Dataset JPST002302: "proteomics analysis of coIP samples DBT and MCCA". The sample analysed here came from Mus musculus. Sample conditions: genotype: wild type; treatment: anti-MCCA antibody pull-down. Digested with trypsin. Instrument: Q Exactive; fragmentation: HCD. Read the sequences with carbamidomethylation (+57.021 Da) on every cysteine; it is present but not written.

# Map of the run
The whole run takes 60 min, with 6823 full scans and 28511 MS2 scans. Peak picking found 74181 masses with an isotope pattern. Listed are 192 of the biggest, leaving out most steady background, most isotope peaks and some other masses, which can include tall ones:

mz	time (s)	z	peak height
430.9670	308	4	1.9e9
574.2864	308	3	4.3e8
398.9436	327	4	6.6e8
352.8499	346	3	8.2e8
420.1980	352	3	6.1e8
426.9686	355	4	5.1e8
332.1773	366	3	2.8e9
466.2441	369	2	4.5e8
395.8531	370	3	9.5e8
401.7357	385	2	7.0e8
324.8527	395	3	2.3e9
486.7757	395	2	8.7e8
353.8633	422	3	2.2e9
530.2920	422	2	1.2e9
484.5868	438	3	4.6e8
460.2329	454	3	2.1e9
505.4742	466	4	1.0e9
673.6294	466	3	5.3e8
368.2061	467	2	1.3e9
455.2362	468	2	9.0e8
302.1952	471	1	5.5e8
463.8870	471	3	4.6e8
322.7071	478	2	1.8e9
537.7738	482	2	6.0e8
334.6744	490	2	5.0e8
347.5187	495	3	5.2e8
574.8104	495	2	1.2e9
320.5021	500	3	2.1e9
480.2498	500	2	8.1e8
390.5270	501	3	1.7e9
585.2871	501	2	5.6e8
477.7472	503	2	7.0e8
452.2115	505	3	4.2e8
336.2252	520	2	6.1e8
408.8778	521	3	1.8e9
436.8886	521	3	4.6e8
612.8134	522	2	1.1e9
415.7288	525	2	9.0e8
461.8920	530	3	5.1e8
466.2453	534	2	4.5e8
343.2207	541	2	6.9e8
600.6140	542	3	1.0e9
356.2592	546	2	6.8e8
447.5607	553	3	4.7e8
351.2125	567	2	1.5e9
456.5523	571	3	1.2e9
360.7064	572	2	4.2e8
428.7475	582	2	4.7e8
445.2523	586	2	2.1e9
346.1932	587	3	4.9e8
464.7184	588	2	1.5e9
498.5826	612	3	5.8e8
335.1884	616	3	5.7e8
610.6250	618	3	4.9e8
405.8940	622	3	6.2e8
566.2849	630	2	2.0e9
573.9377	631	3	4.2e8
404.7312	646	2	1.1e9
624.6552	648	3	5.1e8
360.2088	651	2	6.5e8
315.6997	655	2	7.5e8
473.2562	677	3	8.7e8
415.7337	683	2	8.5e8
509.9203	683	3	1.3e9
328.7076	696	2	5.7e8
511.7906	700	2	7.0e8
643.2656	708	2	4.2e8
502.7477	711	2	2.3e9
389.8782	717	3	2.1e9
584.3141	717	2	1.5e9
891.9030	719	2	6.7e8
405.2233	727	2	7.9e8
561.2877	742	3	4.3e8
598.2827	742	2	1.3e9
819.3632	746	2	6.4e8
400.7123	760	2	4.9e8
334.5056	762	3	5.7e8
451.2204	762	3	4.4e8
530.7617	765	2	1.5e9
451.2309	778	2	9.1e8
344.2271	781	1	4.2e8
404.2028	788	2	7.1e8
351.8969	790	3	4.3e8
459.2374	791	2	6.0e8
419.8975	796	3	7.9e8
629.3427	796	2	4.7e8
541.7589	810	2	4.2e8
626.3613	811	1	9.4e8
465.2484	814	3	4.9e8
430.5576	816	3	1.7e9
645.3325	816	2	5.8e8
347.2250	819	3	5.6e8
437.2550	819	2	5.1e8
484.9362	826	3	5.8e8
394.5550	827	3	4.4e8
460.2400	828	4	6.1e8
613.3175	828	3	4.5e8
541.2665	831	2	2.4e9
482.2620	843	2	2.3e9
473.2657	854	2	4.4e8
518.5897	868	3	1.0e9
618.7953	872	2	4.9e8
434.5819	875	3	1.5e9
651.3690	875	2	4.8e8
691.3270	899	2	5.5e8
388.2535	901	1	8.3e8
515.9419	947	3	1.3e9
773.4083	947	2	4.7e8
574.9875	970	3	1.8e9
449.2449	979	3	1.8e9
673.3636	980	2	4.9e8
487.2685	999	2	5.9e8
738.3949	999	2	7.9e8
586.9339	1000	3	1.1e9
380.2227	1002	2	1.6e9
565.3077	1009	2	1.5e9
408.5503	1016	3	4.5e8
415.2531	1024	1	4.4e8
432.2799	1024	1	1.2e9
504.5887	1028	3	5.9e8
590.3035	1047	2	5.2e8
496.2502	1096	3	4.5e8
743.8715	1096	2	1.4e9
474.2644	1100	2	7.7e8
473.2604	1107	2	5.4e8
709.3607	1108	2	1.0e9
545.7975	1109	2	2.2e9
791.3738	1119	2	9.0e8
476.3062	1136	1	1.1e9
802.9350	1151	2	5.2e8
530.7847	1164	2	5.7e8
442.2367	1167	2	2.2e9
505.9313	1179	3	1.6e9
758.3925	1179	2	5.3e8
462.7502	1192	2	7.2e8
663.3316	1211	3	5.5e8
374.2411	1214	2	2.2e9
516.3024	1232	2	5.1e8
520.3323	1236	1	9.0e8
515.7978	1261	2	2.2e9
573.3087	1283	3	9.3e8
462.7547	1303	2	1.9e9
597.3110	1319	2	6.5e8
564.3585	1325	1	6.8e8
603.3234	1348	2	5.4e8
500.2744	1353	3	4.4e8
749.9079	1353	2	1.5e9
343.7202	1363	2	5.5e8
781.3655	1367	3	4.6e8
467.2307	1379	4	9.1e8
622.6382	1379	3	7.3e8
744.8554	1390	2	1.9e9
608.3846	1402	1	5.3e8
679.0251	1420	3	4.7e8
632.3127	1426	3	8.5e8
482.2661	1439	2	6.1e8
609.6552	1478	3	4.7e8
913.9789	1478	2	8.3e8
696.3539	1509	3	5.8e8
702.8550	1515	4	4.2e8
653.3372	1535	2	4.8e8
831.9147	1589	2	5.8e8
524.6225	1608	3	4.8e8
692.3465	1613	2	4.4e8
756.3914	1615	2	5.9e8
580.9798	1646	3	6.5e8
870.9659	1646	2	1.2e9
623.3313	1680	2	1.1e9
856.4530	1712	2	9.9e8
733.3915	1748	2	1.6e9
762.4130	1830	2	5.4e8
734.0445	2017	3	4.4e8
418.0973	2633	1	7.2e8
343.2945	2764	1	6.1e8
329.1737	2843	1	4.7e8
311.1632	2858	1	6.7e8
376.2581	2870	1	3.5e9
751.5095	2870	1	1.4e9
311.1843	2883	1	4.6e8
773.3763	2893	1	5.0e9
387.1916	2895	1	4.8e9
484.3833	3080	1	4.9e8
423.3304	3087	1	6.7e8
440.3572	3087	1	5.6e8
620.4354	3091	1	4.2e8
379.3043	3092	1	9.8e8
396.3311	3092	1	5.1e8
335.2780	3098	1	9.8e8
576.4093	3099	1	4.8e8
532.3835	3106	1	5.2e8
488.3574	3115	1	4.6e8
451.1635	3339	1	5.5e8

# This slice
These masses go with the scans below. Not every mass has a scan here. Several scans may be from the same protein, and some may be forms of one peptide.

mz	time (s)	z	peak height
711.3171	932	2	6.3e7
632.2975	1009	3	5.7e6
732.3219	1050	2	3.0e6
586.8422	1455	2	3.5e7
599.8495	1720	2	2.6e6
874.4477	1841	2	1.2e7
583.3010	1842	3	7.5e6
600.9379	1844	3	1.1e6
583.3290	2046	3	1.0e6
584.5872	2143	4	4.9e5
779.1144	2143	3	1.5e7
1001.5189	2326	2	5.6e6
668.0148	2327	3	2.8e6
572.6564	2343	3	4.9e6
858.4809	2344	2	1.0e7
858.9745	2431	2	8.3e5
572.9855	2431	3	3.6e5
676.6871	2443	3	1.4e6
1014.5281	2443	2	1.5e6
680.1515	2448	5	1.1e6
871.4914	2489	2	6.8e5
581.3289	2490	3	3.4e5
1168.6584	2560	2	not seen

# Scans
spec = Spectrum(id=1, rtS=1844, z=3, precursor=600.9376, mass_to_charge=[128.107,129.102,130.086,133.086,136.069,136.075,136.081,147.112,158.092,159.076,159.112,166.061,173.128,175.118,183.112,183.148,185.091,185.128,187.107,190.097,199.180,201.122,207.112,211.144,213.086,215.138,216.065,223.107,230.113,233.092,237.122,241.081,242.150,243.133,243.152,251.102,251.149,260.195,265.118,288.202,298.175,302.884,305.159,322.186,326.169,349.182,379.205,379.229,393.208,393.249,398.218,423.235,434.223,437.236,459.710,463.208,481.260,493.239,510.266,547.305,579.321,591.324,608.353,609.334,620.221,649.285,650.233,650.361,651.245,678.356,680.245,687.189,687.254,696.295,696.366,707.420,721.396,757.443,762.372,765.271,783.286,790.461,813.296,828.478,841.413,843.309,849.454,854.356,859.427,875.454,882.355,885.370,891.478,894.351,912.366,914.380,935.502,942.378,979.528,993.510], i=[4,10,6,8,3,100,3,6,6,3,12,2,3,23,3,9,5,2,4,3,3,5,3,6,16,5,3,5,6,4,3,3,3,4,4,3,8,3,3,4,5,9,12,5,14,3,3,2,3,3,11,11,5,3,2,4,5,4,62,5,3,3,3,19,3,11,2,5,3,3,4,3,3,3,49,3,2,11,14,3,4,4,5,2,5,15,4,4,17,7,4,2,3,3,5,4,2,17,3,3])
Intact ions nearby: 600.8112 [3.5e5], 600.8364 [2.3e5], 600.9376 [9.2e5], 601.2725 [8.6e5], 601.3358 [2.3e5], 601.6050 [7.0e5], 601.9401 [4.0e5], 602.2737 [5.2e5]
Leading candidate: ISLSPEYVYSVSTFR with an iron(III) ion in place of three protons (+52.911 Da); the site is not settled, 90%
Fragment assignments: Imm-Y 136.075; y1-NH3 158.092; internal-SV-CO 159.112; a2 173.128; y1 175.118; b2-H2O 183.112; internal-SP 185.091; internal-SV 187.107; b2 201.122; internal-YS-CO 223.107; internal-YS-H2O 233.092; internal-YS 251.102; internal-LSP 298.175; y2-NH3 305.159; y2 322.186; y3 423.235; y4-NH3 493.239; y4 510.266; y5-H2O 591.324; y5 609.334; y6-H2O 678.356; b6 680.245; y6 696.366; y7-H2O 841.413; b7 843.309; y7 859.427; a8 914.380; b8 942.378

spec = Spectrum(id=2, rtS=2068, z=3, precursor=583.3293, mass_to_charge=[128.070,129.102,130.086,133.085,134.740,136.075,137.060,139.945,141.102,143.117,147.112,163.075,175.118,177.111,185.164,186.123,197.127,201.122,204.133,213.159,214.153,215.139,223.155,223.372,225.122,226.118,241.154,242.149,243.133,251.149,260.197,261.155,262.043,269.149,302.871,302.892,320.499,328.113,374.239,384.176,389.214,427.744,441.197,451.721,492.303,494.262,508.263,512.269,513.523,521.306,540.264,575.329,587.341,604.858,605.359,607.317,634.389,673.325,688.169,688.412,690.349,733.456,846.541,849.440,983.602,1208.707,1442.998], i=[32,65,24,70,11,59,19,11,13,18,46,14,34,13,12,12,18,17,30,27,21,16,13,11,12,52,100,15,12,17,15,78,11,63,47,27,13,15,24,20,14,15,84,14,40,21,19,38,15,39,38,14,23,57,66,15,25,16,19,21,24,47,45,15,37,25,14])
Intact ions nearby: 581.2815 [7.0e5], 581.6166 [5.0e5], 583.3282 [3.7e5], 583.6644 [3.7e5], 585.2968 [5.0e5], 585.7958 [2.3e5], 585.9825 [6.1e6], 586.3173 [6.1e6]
Leading candidate: [+26.0157]-IEDGVPQHLVLFLGGK, 85%
Fragment assignments: y1-H2O 129.102; y1-NH3 130.086; y1 147.112; internal-LV-CO 185.164; y2-H2O 186.123; internal-VP 197.127; y2 204.133; internal-LV 213.159; internal-HL-CO 223.155; internal-PQ 226.118; a2 241.154; internal-HL 251.149; y3 261.155; b2 269.149; y4 374.239; b3 384.176; b4 441.197; b8++ 451.721; y9++ 492.303; b9++ 508.263; a5 512.269; y5 521.306; b5 540.264; internal-PQHLV 575.329; y11++ 604.858; y11++ 13C 605.359; y6 634.389; internal-PQHLVL 688.412; y7 733.456; y8 846.541; y9 983.602; y11 1208.707

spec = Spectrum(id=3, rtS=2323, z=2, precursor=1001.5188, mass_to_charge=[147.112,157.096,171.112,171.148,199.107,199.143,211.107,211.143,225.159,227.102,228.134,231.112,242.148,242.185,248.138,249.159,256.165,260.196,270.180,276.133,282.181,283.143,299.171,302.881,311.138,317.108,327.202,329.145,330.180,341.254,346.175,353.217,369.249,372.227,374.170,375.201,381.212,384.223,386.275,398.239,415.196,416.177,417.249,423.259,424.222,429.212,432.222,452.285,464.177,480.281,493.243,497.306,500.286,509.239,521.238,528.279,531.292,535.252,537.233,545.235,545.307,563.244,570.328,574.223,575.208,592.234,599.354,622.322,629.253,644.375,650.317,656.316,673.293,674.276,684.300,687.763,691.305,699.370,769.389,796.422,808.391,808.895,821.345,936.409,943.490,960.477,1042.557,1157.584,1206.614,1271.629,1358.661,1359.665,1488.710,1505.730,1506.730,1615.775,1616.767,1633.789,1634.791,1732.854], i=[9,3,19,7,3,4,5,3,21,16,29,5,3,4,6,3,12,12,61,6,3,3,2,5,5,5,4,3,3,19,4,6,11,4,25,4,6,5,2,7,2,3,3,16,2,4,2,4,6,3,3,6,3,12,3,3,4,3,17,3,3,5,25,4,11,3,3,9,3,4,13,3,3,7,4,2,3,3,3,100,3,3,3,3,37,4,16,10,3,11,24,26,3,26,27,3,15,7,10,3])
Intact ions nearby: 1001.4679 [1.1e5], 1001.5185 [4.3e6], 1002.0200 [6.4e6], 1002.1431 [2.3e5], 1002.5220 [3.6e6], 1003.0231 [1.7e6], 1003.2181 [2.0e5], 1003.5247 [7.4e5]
Leading candidate: IGVVQFSNDVFPEFYLK, 99%
Fragment assignments: y1 147.112; internal-GV 157.096; b2 171.112; internal-VV-CO 171.148; internal-PE-CO 199.107; internal-VV 199.143; internal-PE 227.102; internal-VQ 228.134; a3 242.185; internal-QF-CO 248.138; internal-GVV 256.165; y2 260.196; b3 270.180; internal-QF 276.133; internal-FY-CO 283.143; internal-FY 311.138; internal-SND 317.108; internal-VVQ 327.202; internal-NDV 329.145; a4 341.254; b4 369.249; internal-FPE 374.170; internal-VQF 375.201; internal-GVVQ 384.223; internal-SNDV 416.177; y3 423.259; internal-FYL 424.222; internal-FSND 464.177; b5-NH3 480.281; b5 497.306; internal-FPEF 521.238; internal-PEFY 537.233; y4 570.328; b6 644.375; internal-PEFYL 650.317; y5 699.370; y6 796.422; y13-H2O++ 808.391; y13-H2O++ 13C 808.895; y7 943.490; b9 960.477; y8 1042.557; y9 1157.584; b11 1206.614; y10 1271.629; y11 1358.661; y11 13C 1359.665; y12-NH3 1488.710; y12 1505.730; y12 13C 1506.730; y13-H2O 1615.775; y13-NH3 1616.767; y13 1633.789; y13 13C 1634.791; y14 1732.854

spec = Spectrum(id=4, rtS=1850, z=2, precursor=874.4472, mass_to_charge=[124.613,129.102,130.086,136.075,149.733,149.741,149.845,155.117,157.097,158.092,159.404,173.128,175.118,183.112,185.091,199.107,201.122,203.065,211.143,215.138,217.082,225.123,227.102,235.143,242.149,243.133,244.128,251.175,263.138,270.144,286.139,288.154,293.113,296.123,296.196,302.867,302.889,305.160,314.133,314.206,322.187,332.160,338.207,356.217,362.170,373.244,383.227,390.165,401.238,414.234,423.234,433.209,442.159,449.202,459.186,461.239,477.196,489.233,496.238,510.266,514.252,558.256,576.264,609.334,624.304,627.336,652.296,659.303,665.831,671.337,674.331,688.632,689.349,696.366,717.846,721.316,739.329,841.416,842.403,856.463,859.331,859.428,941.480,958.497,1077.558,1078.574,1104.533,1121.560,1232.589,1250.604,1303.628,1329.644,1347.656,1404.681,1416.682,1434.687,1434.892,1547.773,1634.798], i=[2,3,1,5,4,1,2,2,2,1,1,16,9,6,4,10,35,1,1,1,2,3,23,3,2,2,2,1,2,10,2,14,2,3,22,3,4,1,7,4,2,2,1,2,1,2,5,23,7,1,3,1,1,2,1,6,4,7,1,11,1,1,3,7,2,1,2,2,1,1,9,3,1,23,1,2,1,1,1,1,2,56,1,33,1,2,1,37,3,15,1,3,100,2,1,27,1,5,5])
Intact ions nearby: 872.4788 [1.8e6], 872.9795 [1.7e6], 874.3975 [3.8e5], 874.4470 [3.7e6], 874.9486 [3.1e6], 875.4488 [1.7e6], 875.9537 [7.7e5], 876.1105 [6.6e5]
Against scan 1, the neutral mass is about 52.91 Da lighter. Recurring here: scan 1's b2, y1, y2, y3, y4, y5, y6 and y7. Moved by the same mass: that scan's b6 to 627.336.
Leading candidate: ISLSPEYVYSVSTFR, 99%
Fragment assignments: Imm-Y 136.075; internal-SP-CO 157.097; y1-NH3 158.092; a2 173.128; y1 175.118; b2-H2O 183.112; internal-SP 185.091; internal-PE-CO 199.107; b2 201.122; internal-PE 227.102; internal-YV-CO 235.143; internal-YV 263.138; internal-SLS-H2O 270.144; internal-SLS 288.154; internal-EY 293.113; internal-SPE-H2O 296.123; b3-H2O 296.196; y2-NH3 305.160; internal-SPE 314.133; b3 314.206; y2 322.187; a4 373.244; b4-H2O 383.227; internal-PEY 390.165; b4 401.238; y3 423.234; internal-SPEY 477.196; internal-PEYV 489.233; y4 510.266; y5 609.334; b6 627.336; internal-PEYVY 652.296; y11++ 674.331; y6 696.366; y12++ 717.846; internal-PEYVYS 739.329; y7-H2O 841.416; y7-NH3 842.403; y7 859.428; y8 958.497; y9-NH3 1104.533; y9 1121.560; y10-H2O 1232.589; y10 1250.604; y11-H2O 1329.644; y11 1347.656; y12-H2O 1416.682; y12 1434.687; y13 1547.773; y14 1634.798

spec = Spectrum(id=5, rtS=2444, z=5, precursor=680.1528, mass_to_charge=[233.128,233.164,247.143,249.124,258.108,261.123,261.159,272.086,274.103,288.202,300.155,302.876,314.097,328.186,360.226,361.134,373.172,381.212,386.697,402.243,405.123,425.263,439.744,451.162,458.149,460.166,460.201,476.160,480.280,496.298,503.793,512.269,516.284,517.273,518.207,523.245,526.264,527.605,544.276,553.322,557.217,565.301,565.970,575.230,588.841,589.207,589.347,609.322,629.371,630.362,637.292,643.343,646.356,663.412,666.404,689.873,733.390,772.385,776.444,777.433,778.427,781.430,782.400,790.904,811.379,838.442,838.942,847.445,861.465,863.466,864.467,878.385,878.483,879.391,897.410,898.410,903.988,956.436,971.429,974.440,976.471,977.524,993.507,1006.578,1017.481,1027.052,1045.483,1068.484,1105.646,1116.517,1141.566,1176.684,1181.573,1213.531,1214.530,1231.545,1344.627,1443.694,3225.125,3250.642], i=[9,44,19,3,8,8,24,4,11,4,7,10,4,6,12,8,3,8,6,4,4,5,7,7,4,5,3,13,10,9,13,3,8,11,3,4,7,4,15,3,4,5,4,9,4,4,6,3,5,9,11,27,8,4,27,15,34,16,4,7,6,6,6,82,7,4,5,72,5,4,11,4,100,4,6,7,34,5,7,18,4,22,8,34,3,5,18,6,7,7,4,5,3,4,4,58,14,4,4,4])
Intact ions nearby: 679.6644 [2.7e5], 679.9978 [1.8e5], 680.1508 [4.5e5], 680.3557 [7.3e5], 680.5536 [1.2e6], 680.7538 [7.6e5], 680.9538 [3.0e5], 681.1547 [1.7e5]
Leading candidate: YPPSVVESDAADIVFLIDSSDAVKPDGIAHIR, 75% / PYPSVVESDAADIVFLIDSSDAVKPDGIAHIR, 20%
These differ by one swap of neighbours.
Fragment assignments for the leading candidate: a2 233.128; internal-FL-CO 233.164; internal-VF 247.143; internal-DAA 258.108; b2 261.123; internal-FL 261.159; internal-SDA 274.103; y2 288.202; internal-ADI 300.155; internal-VVE 328.186; internal-IVF 360.226; internal-SSDA 361.134; internal-SDAV 373.172; internal-PPSV 381.212; internal-DSSD 405.123; y3 425.263; y8++ 439.744; internal-PPSVV 480.280; y4 496.298; y9++ 503.793; internal-PSVVE 512.269; a5 516.284; b5-H2O 526.264; y15+++ 527.605; b5 544.276; y10++ 553.322; y16+++ 565.301; y11++ 588.841; internal-PPSVVE 609.322; b6 643.343; y12++ 646.356; y6 666.404; y13++ 689.873; y14++ 733.390; b7 772.385; y7 781.430; y15++ 790.904; y16-H2O++ 838.442; y16-H2O++ 13C 838.942; y16++ 847.445; y8 878.483; y17++ 903.988; b9-H2O 956.436; b9 974.440; y18++ 977.524; y9 1006.578; a10 1017.481; y19++ 1027.052; b10 1045.483; y10 1105.646; b11 1116.517; y11 1176.684; b12-H2O 1213.531; b12-H2O 13C 1214.530; b12 1231.545; b13 1344.627; b14 1443.694

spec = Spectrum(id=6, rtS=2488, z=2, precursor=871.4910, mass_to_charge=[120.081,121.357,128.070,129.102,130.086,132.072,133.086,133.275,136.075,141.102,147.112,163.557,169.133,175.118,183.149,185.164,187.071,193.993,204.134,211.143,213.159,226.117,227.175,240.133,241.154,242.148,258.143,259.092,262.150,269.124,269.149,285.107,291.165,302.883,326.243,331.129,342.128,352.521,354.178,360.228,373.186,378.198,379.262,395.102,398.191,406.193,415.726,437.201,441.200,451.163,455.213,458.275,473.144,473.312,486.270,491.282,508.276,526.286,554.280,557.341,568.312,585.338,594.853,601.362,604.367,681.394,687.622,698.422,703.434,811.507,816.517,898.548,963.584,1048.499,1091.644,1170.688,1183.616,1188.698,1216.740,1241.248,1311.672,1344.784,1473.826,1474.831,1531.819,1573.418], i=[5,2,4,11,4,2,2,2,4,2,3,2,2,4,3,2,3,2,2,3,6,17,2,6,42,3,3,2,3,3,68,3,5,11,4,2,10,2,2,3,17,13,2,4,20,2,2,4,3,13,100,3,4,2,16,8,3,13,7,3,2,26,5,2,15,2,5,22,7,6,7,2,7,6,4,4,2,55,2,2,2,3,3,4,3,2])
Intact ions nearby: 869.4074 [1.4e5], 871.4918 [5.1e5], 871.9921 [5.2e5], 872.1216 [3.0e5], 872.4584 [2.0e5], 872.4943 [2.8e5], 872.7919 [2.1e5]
Leading candidate: [+26.0157]-IEEGVPQFLVLISSGK, 90%
Fragment assignments: Imm-F 120.081; y1-H2O 129.102; y1-NH3 130.086; y1 147.112; internal-LV-CO 185.164; internal-EG 187.071; y2 204.134; internal-LV 213.159; internal-PQ 226.117; internal-LI 227.175; a2 241.154; internal-EE 259.092; b2 269.149; y3 291.165; internal-LVL 326.243; internal-FLV 360.228; internal-PQF 373.186; y4 378.198; b3 398.191; b4-H2O 437.201; b4 455.213; internal-FLVL 473.312; internal-PQFL 486.270; y5 491.282; a5 526.286; b5 554.280; internal-PQFLV 585.338; y11++ 594.853; y6 604.367; internal-PQFLVL 698.422; y7 703.434; y8 816.517; y9 963.584; y10 1091.644; y11-H2O 1170.688; y11 1188.698; y13 1344.784; y14 1473.826; y14 13C 1474.831

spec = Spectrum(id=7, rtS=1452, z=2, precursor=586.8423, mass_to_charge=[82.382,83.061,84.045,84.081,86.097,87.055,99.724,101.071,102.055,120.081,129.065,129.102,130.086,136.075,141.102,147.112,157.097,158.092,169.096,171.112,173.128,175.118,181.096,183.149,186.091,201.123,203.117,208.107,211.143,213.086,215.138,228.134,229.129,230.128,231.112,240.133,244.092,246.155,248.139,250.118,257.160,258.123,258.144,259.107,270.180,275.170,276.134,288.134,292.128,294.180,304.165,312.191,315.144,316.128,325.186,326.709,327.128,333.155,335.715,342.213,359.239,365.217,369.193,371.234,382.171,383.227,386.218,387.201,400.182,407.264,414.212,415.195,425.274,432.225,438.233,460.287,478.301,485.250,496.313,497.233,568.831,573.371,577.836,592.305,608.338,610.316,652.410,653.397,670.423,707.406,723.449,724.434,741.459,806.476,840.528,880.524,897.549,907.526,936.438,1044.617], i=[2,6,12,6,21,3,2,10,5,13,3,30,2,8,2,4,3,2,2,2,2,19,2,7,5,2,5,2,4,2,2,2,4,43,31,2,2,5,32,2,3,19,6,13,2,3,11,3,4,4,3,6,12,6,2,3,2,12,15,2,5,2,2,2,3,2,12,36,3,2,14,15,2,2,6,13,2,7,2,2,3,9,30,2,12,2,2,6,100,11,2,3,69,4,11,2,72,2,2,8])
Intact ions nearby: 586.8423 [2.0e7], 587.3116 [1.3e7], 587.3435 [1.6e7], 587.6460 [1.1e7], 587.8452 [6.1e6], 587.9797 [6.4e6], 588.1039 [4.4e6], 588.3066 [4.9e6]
Leading candidate: QFGVAPLTIAR, 99%
Fragment assignments: Imm-Q-NH3 84.045; Imm-L/I 86.097; a1 101.071; Imm-F 120.081; internal-GV-CO 129.102; internal-AP-CO 141.102; internal-GV 157.097; y1-NH3 158.092; internal-AP 169.096; internal-VA 171.112; y1 175.118; internal-PL-CO 183.149; internal-PL 211.143; internal-LT 215.138; internal-GVA 228.134; y2-NH3 229.129; y2 246.155; a2 248.139; b2-H2O 258.123; b2-NH3 259.107; b2 276.134; internal-PLT-H2O 294.180; internal-FGV 304.165; internal-PLT 312.191; b3-H2O 315.144; b3-NH3 316.128; internal-GVAP 325.186; y6-H2O++ 326.709; b3 333.155; y6++ 335.715; y3-NH3 342.213; y3 359.239; y7++ 371.234; internal-APLT 383.227; b4-H2O 414.212; b4-NH3 415.195; internal-PLTI 425.274; b4 432.225; y4 460.287; b5-H2O 485.250; internal-PLTIA 496.313; y5 573.371; precursor-H2O++ 577.836; y6-H2O 652.410; y6-NH3 653.397; y6 670.423; y7-H2O 723.449; y7-NH3 724.434; y7 741.459; y8 840.528; y9-NH3 880.524; y9 897.549; y10 1044.617

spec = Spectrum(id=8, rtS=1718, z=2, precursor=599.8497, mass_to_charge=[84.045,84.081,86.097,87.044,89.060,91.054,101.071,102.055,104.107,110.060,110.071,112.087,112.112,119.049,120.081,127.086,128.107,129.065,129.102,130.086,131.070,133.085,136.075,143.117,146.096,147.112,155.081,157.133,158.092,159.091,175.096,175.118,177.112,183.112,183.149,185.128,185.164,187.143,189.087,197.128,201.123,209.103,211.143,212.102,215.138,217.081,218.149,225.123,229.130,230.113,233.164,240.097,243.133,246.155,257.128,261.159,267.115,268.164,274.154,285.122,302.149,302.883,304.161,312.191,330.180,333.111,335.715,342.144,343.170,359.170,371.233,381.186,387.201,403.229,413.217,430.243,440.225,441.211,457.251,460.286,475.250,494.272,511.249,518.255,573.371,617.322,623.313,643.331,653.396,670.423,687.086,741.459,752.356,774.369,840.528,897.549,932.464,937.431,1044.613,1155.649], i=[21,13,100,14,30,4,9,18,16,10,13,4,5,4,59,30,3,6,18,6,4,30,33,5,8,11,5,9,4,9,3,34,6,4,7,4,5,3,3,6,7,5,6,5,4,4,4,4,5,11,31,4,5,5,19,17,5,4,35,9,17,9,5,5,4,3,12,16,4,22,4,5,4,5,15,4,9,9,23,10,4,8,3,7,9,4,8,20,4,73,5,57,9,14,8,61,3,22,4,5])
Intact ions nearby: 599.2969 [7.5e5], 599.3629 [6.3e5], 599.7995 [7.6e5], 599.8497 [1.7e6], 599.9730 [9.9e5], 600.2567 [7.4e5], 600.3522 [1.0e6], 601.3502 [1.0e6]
Compared with scan 7, the neutral mass is about 26.01 Da heavier. Recurring here: scan 7's y5, y6, y6++, y7, y7++, y8, y9 and y10. Moved by the same mass: that scan's b2 to 302.149, b3 to 359.170.
Leading candidate: [+26.0157]-QFGVAPLTIAR, 80%
Fragment assignments: Imm-Q-NH3 84.045; Imm-L/I 86.097; Imm-Q 101.071; Imm-R-NH3 112.087; Imm-F 120.081; a1 127.086; b1 155.081; internal-IA-CO 157.133; y1-NH3 158.092; y1 175.118; internal-PL-CO 183.149; internal-IA 185.128; internal-LT-CO 187.143; internal-LT-H2O 197.128; internal-PL 211.143; internal-LT 215.138; y2-NH3 229.130; y2 246.155; internal-VAP 268.164; a2 274.154; b2-NH3 285.122; b2 302.149; internal-PLT 312.191; y6++ 335.715; b3-NH3 342.144; b3 359.170; y7++ 371.233; b4-H2O 440.225; b4-NH3 441.211; y4 460.286; y5 573.371; y6-NH3 653.396; y6 670.423; y7 741.459; y8 840.528; y9 897.549; y10 1044.613

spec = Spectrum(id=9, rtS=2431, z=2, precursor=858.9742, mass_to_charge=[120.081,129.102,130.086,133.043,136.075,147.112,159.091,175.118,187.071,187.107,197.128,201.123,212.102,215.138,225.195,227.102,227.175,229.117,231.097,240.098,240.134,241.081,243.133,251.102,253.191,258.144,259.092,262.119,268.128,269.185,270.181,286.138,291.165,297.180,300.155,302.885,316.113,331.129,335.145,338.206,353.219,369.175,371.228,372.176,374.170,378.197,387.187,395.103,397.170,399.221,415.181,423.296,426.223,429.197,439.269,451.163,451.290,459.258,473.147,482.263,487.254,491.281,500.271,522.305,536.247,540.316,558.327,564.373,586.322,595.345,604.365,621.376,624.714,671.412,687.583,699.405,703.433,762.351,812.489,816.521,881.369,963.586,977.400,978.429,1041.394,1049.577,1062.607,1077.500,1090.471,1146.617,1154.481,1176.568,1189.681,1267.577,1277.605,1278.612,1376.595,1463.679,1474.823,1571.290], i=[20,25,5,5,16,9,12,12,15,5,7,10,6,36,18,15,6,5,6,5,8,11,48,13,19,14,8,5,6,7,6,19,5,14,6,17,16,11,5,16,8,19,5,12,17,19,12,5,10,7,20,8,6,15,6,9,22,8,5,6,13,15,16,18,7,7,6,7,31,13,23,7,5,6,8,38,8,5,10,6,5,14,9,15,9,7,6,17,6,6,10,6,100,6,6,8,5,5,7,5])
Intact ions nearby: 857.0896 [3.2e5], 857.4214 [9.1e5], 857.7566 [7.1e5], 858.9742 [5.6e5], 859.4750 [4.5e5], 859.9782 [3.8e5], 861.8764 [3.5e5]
Against scan 6, this peptide measures about 25.03 Da lighter. The peaks in common include scan 6's y1, y3, y4, y5, y6, y7, y8 and y9.
Leading candidate: IEEGVPQ[+0.9840]FLVLISSGK, 98%
Fragment assignments: Imm-F 120.081; y1-H2O 129.102; y1-NH3 130.086; y1 147.112; y2-NH3 187.107; a2 215.138; b2 243.133; internal-EGV-H2O 268.128; internal-EGV 286.138; y3 291.165; internal-EEG 316.113; b3 372.176; internal-PQ[+0.9840]F 374.170; y4 378.197; internal-EEGV 415.181; b4 429.197; internal-PQ[+0.9840]FL 487.254; y5 491.281; internal-PQ[+0.9840]FLV 586.322; y11++ 595.345; y6 604.365; internal-PQ[+0.9840]FLVL 699.405; y7 703.433; y8 816.521; y9 963.586; y11 1189.681; y14 1474.823

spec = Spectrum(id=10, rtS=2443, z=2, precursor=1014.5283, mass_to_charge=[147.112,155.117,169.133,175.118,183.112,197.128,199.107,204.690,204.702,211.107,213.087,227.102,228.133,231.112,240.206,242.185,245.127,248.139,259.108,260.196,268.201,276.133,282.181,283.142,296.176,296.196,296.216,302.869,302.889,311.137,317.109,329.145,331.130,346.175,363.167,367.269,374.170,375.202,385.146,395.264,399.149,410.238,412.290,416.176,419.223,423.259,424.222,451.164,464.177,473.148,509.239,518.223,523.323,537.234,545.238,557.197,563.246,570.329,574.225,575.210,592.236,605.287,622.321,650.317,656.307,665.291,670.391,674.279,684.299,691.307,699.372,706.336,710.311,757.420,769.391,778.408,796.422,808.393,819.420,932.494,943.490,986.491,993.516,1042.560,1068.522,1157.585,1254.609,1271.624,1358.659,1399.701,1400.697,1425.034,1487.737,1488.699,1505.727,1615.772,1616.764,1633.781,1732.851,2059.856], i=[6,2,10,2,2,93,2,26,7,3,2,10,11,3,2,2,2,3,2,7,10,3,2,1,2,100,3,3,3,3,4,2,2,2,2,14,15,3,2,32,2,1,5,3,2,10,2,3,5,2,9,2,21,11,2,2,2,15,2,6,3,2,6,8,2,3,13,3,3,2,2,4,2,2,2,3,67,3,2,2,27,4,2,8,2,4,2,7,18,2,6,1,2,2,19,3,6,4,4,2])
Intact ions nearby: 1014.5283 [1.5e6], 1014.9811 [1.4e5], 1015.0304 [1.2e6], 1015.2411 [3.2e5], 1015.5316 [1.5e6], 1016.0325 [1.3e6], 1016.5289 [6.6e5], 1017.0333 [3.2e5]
Relative to scan 3, this peptide measures about 26.02 Da heavier. Recurring here: that scan's y7, y8, y9, y10, y11, y12, y13 and y14. Moved by the same mass: that scan's b2 to 197.128, b3 to 296.196, b4 to 395.264, b5 to 523.323, b6 to 670.391.
Leading candidate: [+26.0157]-IGVVQFSNDVFPEFYLK, 90%
Fragment assignments: y1 147.112; a2 169.133; b2 197.128; internal-PE-CO 199.107; internal-PE 227.102; internal-VQ 228.133; y2-H2O 242.185; internal-FP 245.127; internal-QF-CO 248.139; y2 260.196; a3 268.201; internal-QF 276.133; internal-FY-CO 283.142; b3 296.196; internal-FY 311.137; internal-SND 317.109; internal-NDV 329.145; internal-QFS 363.167; a4 367.269; internal-FPE 374.170; internal-VQF 375.202; b4 395.264; internal-SNDV 416.176; y3 423.259; internal-FYL 424.222; internal-FSND 464.177; b5 523.323; internal-PEFY 537.234; y4 570.329; internal-PEFYL 650.317; b6 670.391; y5 699.372; b7 757.420; y6-H2O 778.408; y6 796.422; y13-H2O++ 808.393; y7 943.490; b9 986.491; y8 1042.560; y9 1157.585; y10-NH3 1254.609; y10 1271.624; y11 1358.659; y12-NH3 1488.699; y12 1505.727; y13-H2O 1615.772; y13-NH3 1616.764; y13 1633.781; y14 1732.851

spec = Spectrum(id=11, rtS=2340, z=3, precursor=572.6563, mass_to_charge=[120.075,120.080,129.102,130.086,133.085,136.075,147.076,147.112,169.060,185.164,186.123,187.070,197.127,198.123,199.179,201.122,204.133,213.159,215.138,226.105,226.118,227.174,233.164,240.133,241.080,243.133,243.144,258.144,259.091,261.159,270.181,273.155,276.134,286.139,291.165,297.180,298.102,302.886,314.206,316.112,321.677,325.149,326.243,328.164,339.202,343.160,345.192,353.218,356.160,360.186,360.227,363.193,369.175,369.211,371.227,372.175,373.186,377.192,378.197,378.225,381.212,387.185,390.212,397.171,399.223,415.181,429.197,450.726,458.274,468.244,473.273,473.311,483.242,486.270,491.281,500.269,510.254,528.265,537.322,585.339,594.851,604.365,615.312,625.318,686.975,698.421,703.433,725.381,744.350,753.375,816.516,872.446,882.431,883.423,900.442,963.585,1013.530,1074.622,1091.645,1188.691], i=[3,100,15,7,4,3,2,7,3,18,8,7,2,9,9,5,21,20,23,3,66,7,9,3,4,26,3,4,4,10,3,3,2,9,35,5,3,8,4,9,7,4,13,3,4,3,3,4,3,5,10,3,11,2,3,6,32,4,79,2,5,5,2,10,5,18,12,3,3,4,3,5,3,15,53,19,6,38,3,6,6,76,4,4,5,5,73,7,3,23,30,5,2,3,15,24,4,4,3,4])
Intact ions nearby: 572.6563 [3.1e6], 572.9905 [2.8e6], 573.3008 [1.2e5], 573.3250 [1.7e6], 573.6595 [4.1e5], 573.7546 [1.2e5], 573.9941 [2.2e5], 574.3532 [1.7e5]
Compared with scan 9, the neutral mass is about 0.99 Da lighter. Shared peaks include scan 9's y1, y3, y4, y5, y6, y7, y8 and y9. Moved by the same mass, divided by the ion's charge: scan 9's y11 to 1188.691, y11++ to 594.851.
Leading candidate: IEEGVPQFLVLISSGK, 99%
Fragment assignments: Imm-F 120.080; y1-H2O 129.102; y1-NH3 130.086; y1 147.112; internal-EG-H2O 169.060; internal-LV-CO 185.164; y2-H2O 186.123; internal-EG 187.070; internal-VP 197.127; internal-PQ-CO 198.123; internal-LI-CO 199.179; internal-IS 201.122; y2 204.133; internal-LV 213.159; a2 215.138; internal-PQ 226.118; internal-LI 227.174; internal-FL-CO 233.164; internal-EE-H2O 241.080; b2 243.133; internal-EE 259.091; internal-FL 261.159; y3-H2O 273.155; internal-QF 276.134; internal-EGV 286.139; y3 291.165; internal-EEG-H2O 298.102; internal-LIS 314.206; internal-EEG 316.112; internal-LVL 326.243; y4-H2O 360.186; internal-FLV 360.227; b3 372.175; internal-PQF 373.186; y4 378.197; internal-EEGV 415.181; b4 429.197; y5-H2O 473.273; internal-FLVL 473.311; internal-PQFL 486.270; y5 491.281; a5 500.269; b5-H2O 510.254; b5 528.265; y10-H2O++ 537.322; internal-PQFLV 585.339; y11++ 594.851; y6 604.365; b6 625.318; internal-PQFLVL 698.421; y7 703.433; a7 725.381; b7 753.375; y8 816.516; a8 872.446; b8-H2O 882.431; b8-NH3 883.423; b8 900.442; y9 963.585; b9 1013.530; y10-NH3 1074.622; y10 1091.645; y11 1188.691

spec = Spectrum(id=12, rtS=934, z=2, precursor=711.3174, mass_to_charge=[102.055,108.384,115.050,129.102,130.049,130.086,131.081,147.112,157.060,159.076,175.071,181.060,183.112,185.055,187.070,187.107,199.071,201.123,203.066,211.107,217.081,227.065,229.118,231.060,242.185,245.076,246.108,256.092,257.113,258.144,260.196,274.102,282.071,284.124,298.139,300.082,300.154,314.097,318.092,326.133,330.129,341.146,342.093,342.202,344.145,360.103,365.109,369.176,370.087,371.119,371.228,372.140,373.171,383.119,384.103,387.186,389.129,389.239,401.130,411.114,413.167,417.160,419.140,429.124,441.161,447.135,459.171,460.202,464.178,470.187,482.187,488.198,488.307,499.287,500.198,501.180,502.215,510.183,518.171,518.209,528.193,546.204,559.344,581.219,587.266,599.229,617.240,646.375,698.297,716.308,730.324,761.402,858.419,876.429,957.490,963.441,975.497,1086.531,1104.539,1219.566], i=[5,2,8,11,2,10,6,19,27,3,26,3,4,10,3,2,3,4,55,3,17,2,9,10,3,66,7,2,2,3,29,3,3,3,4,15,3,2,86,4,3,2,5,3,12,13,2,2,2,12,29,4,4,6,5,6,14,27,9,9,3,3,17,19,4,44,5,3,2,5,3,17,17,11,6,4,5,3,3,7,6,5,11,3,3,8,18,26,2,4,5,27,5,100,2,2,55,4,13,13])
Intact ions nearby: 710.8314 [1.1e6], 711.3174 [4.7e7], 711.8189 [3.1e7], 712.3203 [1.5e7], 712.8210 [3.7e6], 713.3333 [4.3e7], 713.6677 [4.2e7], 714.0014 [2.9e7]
Leading candidate: SDDEVDDSAVELK, 99%
Fragment assignments: Imm-E 102.055; y1-H2O 129.102; y1-NH3 130.086; internal-SA-CO 131.081; y1 147.112; internal-SA 159.076; a2 175.071; b2-H2O 185.055; internal-EV-CO 201.123; b2 203.066; internal-EV-H2O 211.107; internal-DE-CO 217.081; internal-DE-H2O 227.065; internal-EV 229.118; internal-DD 231.060; y2-H2O 242.185; internal-DE 245.076; internal-DSA-H2O 256.092; internal-SAV 258.144; y2 260.196; internal-DSA 274.102; b3-H2O 300.082; internal-AVE 300.154; b3 318.092; internal-DEV-H2O 326.133; internal-VDD 330.129; internal-DDE-H2O 342.093; internal-VEL 342.202; internal-DEV 344.145; internal-DDE 360.103; y3-H2O 371.228; internal-DSAV 373.171; internal-SAVE 387.186; internal-DDSA 389.129; y3 389.239; internal-VDDS 417.160; a4 419.140; b4-H2O 429.124; b4 447.135; internal-DDEV 459.171; y4 488.307; a5 518.209; b5-H2O 528.193; b5 546.204; y5 559.344; y6 646.375; y7 761.402; y8-H2O 858.419; y8 876.429; y9-H2O 957.490; y9 975.497; y10-H2O 1086.531; y10 1104.539; y11 1219.566

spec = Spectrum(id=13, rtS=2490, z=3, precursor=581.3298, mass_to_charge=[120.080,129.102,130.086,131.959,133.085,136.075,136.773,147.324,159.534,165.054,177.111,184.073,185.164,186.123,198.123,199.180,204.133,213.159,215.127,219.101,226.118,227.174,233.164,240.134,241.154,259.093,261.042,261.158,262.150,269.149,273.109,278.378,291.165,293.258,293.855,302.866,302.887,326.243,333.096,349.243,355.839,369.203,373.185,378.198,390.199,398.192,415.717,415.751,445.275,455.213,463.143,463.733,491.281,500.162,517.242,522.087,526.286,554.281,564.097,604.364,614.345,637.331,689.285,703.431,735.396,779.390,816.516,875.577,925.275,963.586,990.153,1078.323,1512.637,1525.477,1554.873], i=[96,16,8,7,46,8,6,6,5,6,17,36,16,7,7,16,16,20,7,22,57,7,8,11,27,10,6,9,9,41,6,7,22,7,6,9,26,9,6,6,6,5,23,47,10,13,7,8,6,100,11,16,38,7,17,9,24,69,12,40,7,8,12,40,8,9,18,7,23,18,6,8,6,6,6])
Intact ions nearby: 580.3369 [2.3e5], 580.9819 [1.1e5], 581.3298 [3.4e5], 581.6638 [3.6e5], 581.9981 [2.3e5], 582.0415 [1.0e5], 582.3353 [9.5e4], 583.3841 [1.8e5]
Same neutral mass as scan 6, at another charge and at about the same time. Shared peaks include that scan's y2, y3, y4, y5, y6, y7, y8 and y9.
Leading candidate: [+26.0157]-IEEGVPQFLVLISSGK, 90%
Fragment assignments: Imm-F 120.080; y1-H2O 129.102; y1-NH3 130.086; internal-LV-CO 185.164; y2-H2O 186.123; internal-PQ-CO 198.123; internal-LI-CO 199.180; y2 204.133; internal-LV 213.159; internal-PQ 226.118; internal-LI 227.174; internal-FL-CO 233.164; a2 241.154; internal-EE 259.093; internal-FL 261.158; b2 269.149; y3 291.165; internal-LVL 326.243; internal-PQF 373.185; y4 378.198; b3 398.192; b4 455.213; y5 491.281; a5 526.286; b5 554.281; y6 604.364; y7 703.431; b7 779.390; y8 816.516; y9 963.586

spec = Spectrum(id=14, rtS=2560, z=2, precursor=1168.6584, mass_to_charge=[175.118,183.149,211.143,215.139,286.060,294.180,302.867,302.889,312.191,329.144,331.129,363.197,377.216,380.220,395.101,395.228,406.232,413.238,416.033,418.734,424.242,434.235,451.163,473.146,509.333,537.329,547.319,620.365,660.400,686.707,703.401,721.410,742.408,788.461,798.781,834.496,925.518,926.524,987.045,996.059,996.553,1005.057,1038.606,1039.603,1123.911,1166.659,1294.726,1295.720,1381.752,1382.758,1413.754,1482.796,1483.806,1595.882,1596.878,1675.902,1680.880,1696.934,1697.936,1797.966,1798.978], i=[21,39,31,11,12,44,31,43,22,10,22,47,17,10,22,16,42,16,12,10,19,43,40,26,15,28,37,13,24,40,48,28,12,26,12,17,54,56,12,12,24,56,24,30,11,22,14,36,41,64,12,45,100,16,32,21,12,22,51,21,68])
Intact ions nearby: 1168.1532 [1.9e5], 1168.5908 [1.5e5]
Leading candidate: LLTPITTLTSQ[+0.9840]QIHQILASTR, 30%
Fragment assignments: y1 175.118; internal-PI-CO 183.149; internal-PI 211.143; internal-LT 215.139; internal-LTP-H2O 294.180; internal-LTP 312.191; y3 363.197; internal-TPIT 413.238; y4 434.235; y5 547.319; y6 660.400; y13++ 742.408; y7 788.461; y8 925.518; y8 13C 926.524; y18-H2O++ 996.059; y18-NH3++ 996.553; y18++ 1005.057; y9 1038.606; y9 13C 1039.603; y10 1166.659; y11 1295.720; y12 1382.758; y13 1483.806; y14 1596.878; y15-NH3 1680.880; y15 1697.936; y16 1798.978

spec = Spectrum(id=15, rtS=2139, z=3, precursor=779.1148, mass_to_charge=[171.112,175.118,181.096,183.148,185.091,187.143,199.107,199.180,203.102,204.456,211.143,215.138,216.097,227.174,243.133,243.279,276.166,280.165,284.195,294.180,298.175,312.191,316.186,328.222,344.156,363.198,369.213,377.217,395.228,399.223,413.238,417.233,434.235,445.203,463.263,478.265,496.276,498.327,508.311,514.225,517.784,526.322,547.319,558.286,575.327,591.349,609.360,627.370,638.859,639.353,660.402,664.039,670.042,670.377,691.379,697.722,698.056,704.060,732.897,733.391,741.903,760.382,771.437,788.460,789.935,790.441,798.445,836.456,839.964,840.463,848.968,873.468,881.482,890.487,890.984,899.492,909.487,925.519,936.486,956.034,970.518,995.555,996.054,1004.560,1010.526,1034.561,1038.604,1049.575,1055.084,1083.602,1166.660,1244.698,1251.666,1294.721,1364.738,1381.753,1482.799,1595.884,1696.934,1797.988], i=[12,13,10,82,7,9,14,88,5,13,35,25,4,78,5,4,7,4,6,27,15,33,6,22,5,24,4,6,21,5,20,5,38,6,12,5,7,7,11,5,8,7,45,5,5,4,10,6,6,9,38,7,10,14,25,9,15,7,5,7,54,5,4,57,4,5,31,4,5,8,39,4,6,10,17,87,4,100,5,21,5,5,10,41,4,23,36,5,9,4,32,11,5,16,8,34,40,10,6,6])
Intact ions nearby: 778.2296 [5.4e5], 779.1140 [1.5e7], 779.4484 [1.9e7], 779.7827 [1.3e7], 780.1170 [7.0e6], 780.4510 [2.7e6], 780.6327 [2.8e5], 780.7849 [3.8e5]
Leading candidate: LLTPITTLTSQQIHQILASTR, 99%
Fragment assignments: internal-TP-CO 171.112; y1 175.118; internal-TP-H2O 181.096; internal-PI-CO 183.148; internal-TT-H2O 185.091; internal-LT-CO 187.143; internal-TP 199.107; a2 199.180; internal-TT 203.102; internal-PI 211.143; internal-LT 215.138; internal-SQ 216.097; b2 227.174; y2 276.166; internal-LTP-H2O 294.180; internal-ITT-H2O 298.175; internal-LTP 312.191; internal-ITT 316.186; b3 328.222; internal-SQQ 344.156; y3 363.198; internal-TPIT 413.238; internal-TTLT 417.233; y4 434.235; internal-TSQQ 445.203; y8++ 463.263; internal-PITTL 526.322; y5 547.319; internal-PITTLT 627.370; y11-H2O++ 638.859; y11-NH3++ 639.353; y6 660.402; y18+++ 670.042; y18+++ 13C 670.377; y12++ 691.379; y13-H2O++ 732.897; y13-NH3++ 733.391; y13++ 741.903; y7-NH3 771.437; y7 788.460; y14-NH3++ 789.935; y14-NH3++ 13C 790.441; y14++ 798.445; y15-H2O++ 839.964; y15-NH3++ 840.463; y15++ 848.968; y16-H2O++ 890.487; y16-NH3++ 890.984; y16++ 899.492; y8 925.519; y17++ 956.034; y18-H2O++ 995.555; y18-NH3++ 996.054; y18++ 1004.560; y9 1038.604; y19++ 1055.084; y10 1166.660; y11 1294.721; y12 1381.753; y13 1482.799; y14 1595.884; y15 1696.934; y16 1797.988

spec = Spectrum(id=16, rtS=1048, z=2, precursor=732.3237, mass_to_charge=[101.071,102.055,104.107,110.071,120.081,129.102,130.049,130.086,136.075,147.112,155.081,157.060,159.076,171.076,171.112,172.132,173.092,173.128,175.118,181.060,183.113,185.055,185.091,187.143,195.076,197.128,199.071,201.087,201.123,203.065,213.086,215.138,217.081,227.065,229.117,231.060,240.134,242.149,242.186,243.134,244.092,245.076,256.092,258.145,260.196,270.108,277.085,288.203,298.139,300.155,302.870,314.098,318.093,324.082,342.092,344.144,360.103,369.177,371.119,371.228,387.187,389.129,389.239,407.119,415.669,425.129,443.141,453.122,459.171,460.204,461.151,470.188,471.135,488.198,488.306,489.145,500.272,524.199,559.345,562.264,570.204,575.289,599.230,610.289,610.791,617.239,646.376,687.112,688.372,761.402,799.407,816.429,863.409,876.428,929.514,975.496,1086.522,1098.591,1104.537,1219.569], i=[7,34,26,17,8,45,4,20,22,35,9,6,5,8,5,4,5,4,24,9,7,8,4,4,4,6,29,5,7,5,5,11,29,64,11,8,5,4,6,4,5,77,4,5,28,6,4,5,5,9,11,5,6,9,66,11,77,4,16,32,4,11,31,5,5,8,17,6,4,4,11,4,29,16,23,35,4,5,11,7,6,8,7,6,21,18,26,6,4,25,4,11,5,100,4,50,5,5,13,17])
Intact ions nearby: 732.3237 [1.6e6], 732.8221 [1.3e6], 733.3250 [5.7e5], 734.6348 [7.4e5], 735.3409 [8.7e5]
Compared with scan 12, the neutral mass is about 42.01 Da heavier. Shared peaks include scan 12's y4, y5, y6, y7, y8, y9, y10 and y11. Shifted by that mass: scan 12's b2 to 245.076, b3 to 360.103, b4 to 489.145.
Leading candidate: [+42.0106]-SDDEVDDSAVELK, 75%
Fragment assignments: a1 102.055; y1-H2O 129.102; b1 130.049; y1-NH3 130.086; y1 147.112; internal-SA 159.076; internal-AV 171.112; internal-DS-H2O 185.055; internal-EV-CO 201.123; internal-DS 203.065; internal-EL-CO 215.138; a2 217.081; b2-H2O 227.065; internal-EV 229.117; internal-DD 231.060; internal-SAV-H2O 240.134; y2-H2O 242.186; internal-EL 243.134; b2 245.076; internal-SAV 258.145; y2 260.196; internal-AVE 300.155; internal-DDS 318.093; b3-H2O 342.092; internal-DEV 344.144; b3 360.103; y3-H2O 371.228; internal-SAVE 387.187; internal-DDSA 389.129; y3 389.239; internal-DDEV 459.171; a4 461.151; b4-H2O 471.135; y4 488.306; b4 489.145; y5 559.345; b5-H2O 570.204; y11++ 610.289; y6 646.376; y7 761.402; y8 876.428; y9 975.496; y10-H2O 1086.522; y10 1104.537; y11 1219.569

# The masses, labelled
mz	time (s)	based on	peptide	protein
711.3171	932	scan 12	SDDEVDDSAVELK	Col6a3
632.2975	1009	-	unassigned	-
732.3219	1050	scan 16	[+42.0106]-SDDEVDDSAVELK (uncertain)	Col6a3, if the peptide is right
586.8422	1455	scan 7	QFGVAPLTIAR	Col6a3
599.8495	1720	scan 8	[+26.0157]-QFGVAPLTIAR (uncertain)	Col6a3, if the peptide is right
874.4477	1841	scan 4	ISLSPEYVYSVSTFR	Col6a3
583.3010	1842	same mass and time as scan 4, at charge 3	ISLSPEYVYSVSTFR	Col6a3
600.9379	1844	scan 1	ISLSPEYVYSVSTFR with an iron(III) ion in place of three protons (+52.911 Da) (unlocalised)	Col6a3
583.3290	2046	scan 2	[+26.0157]-IEDGVPQHLVLFLGGK	Col6a3
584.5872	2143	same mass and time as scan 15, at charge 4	LLTPITTLTSQQIHQILASTR	Col6a3
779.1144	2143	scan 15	LLTPITTLTSQQIHQILASTR	Col6a3
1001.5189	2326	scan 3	IGVVQFSNDVFPEFYLK	Col6a3
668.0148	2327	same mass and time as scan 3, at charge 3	IGVVQFSNDVFPEFYLK	Col6a3
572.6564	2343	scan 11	IEEGVPQFLVLISSGK	Col6a3
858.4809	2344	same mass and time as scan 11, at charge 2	IEEGVPQFLVLISSGK	Col6a3
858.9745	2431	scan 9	IEEGVPQ[+0.9840]FLVLISSGK	Col6a3
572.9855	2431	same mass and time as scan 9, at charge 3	IEEGVPQ[+0.9840]FLVLISSGK	Col6a3
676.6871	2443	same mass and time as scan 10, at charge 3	[+26.0157]-IGVVQFSNDVFPEFYLK	Col6a3
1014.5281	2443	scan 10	[+26.0157]-IGVVQFSNDVFPEFYLK	Col6a3
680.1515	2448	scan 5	YPPSVVESDAADIVFLIDSSDAVKPDGIAHIR (uncertain)	Col6a3, if the peptide is right
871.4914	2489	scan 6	[+26.0157]-IEEGVPQFLVLISSGK	Col6a3
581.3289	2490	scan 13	[+26.0157]-IEEGVPQFLVLISSGK	Col6a3
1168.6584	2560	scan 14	LLTPITTLTSQ[+0.9840]QIHQILASTR (only a guess)	Col6a3, if the peptide is right

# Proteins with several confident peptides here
- Scans 1, 2, 3, 4, 6, 7, 9, 10, 11, 12, 13 and 15: 7 peptides of Collagen alpha-3(VI) chain (Col6a3, E9PWQ3). These scans cover residues 1329-1368, 1378-1392, 1401-1421, 1472-1488 and 1533-1548 of its 3284 residues. Scans 5, 8, 14 and 16 may belong here too.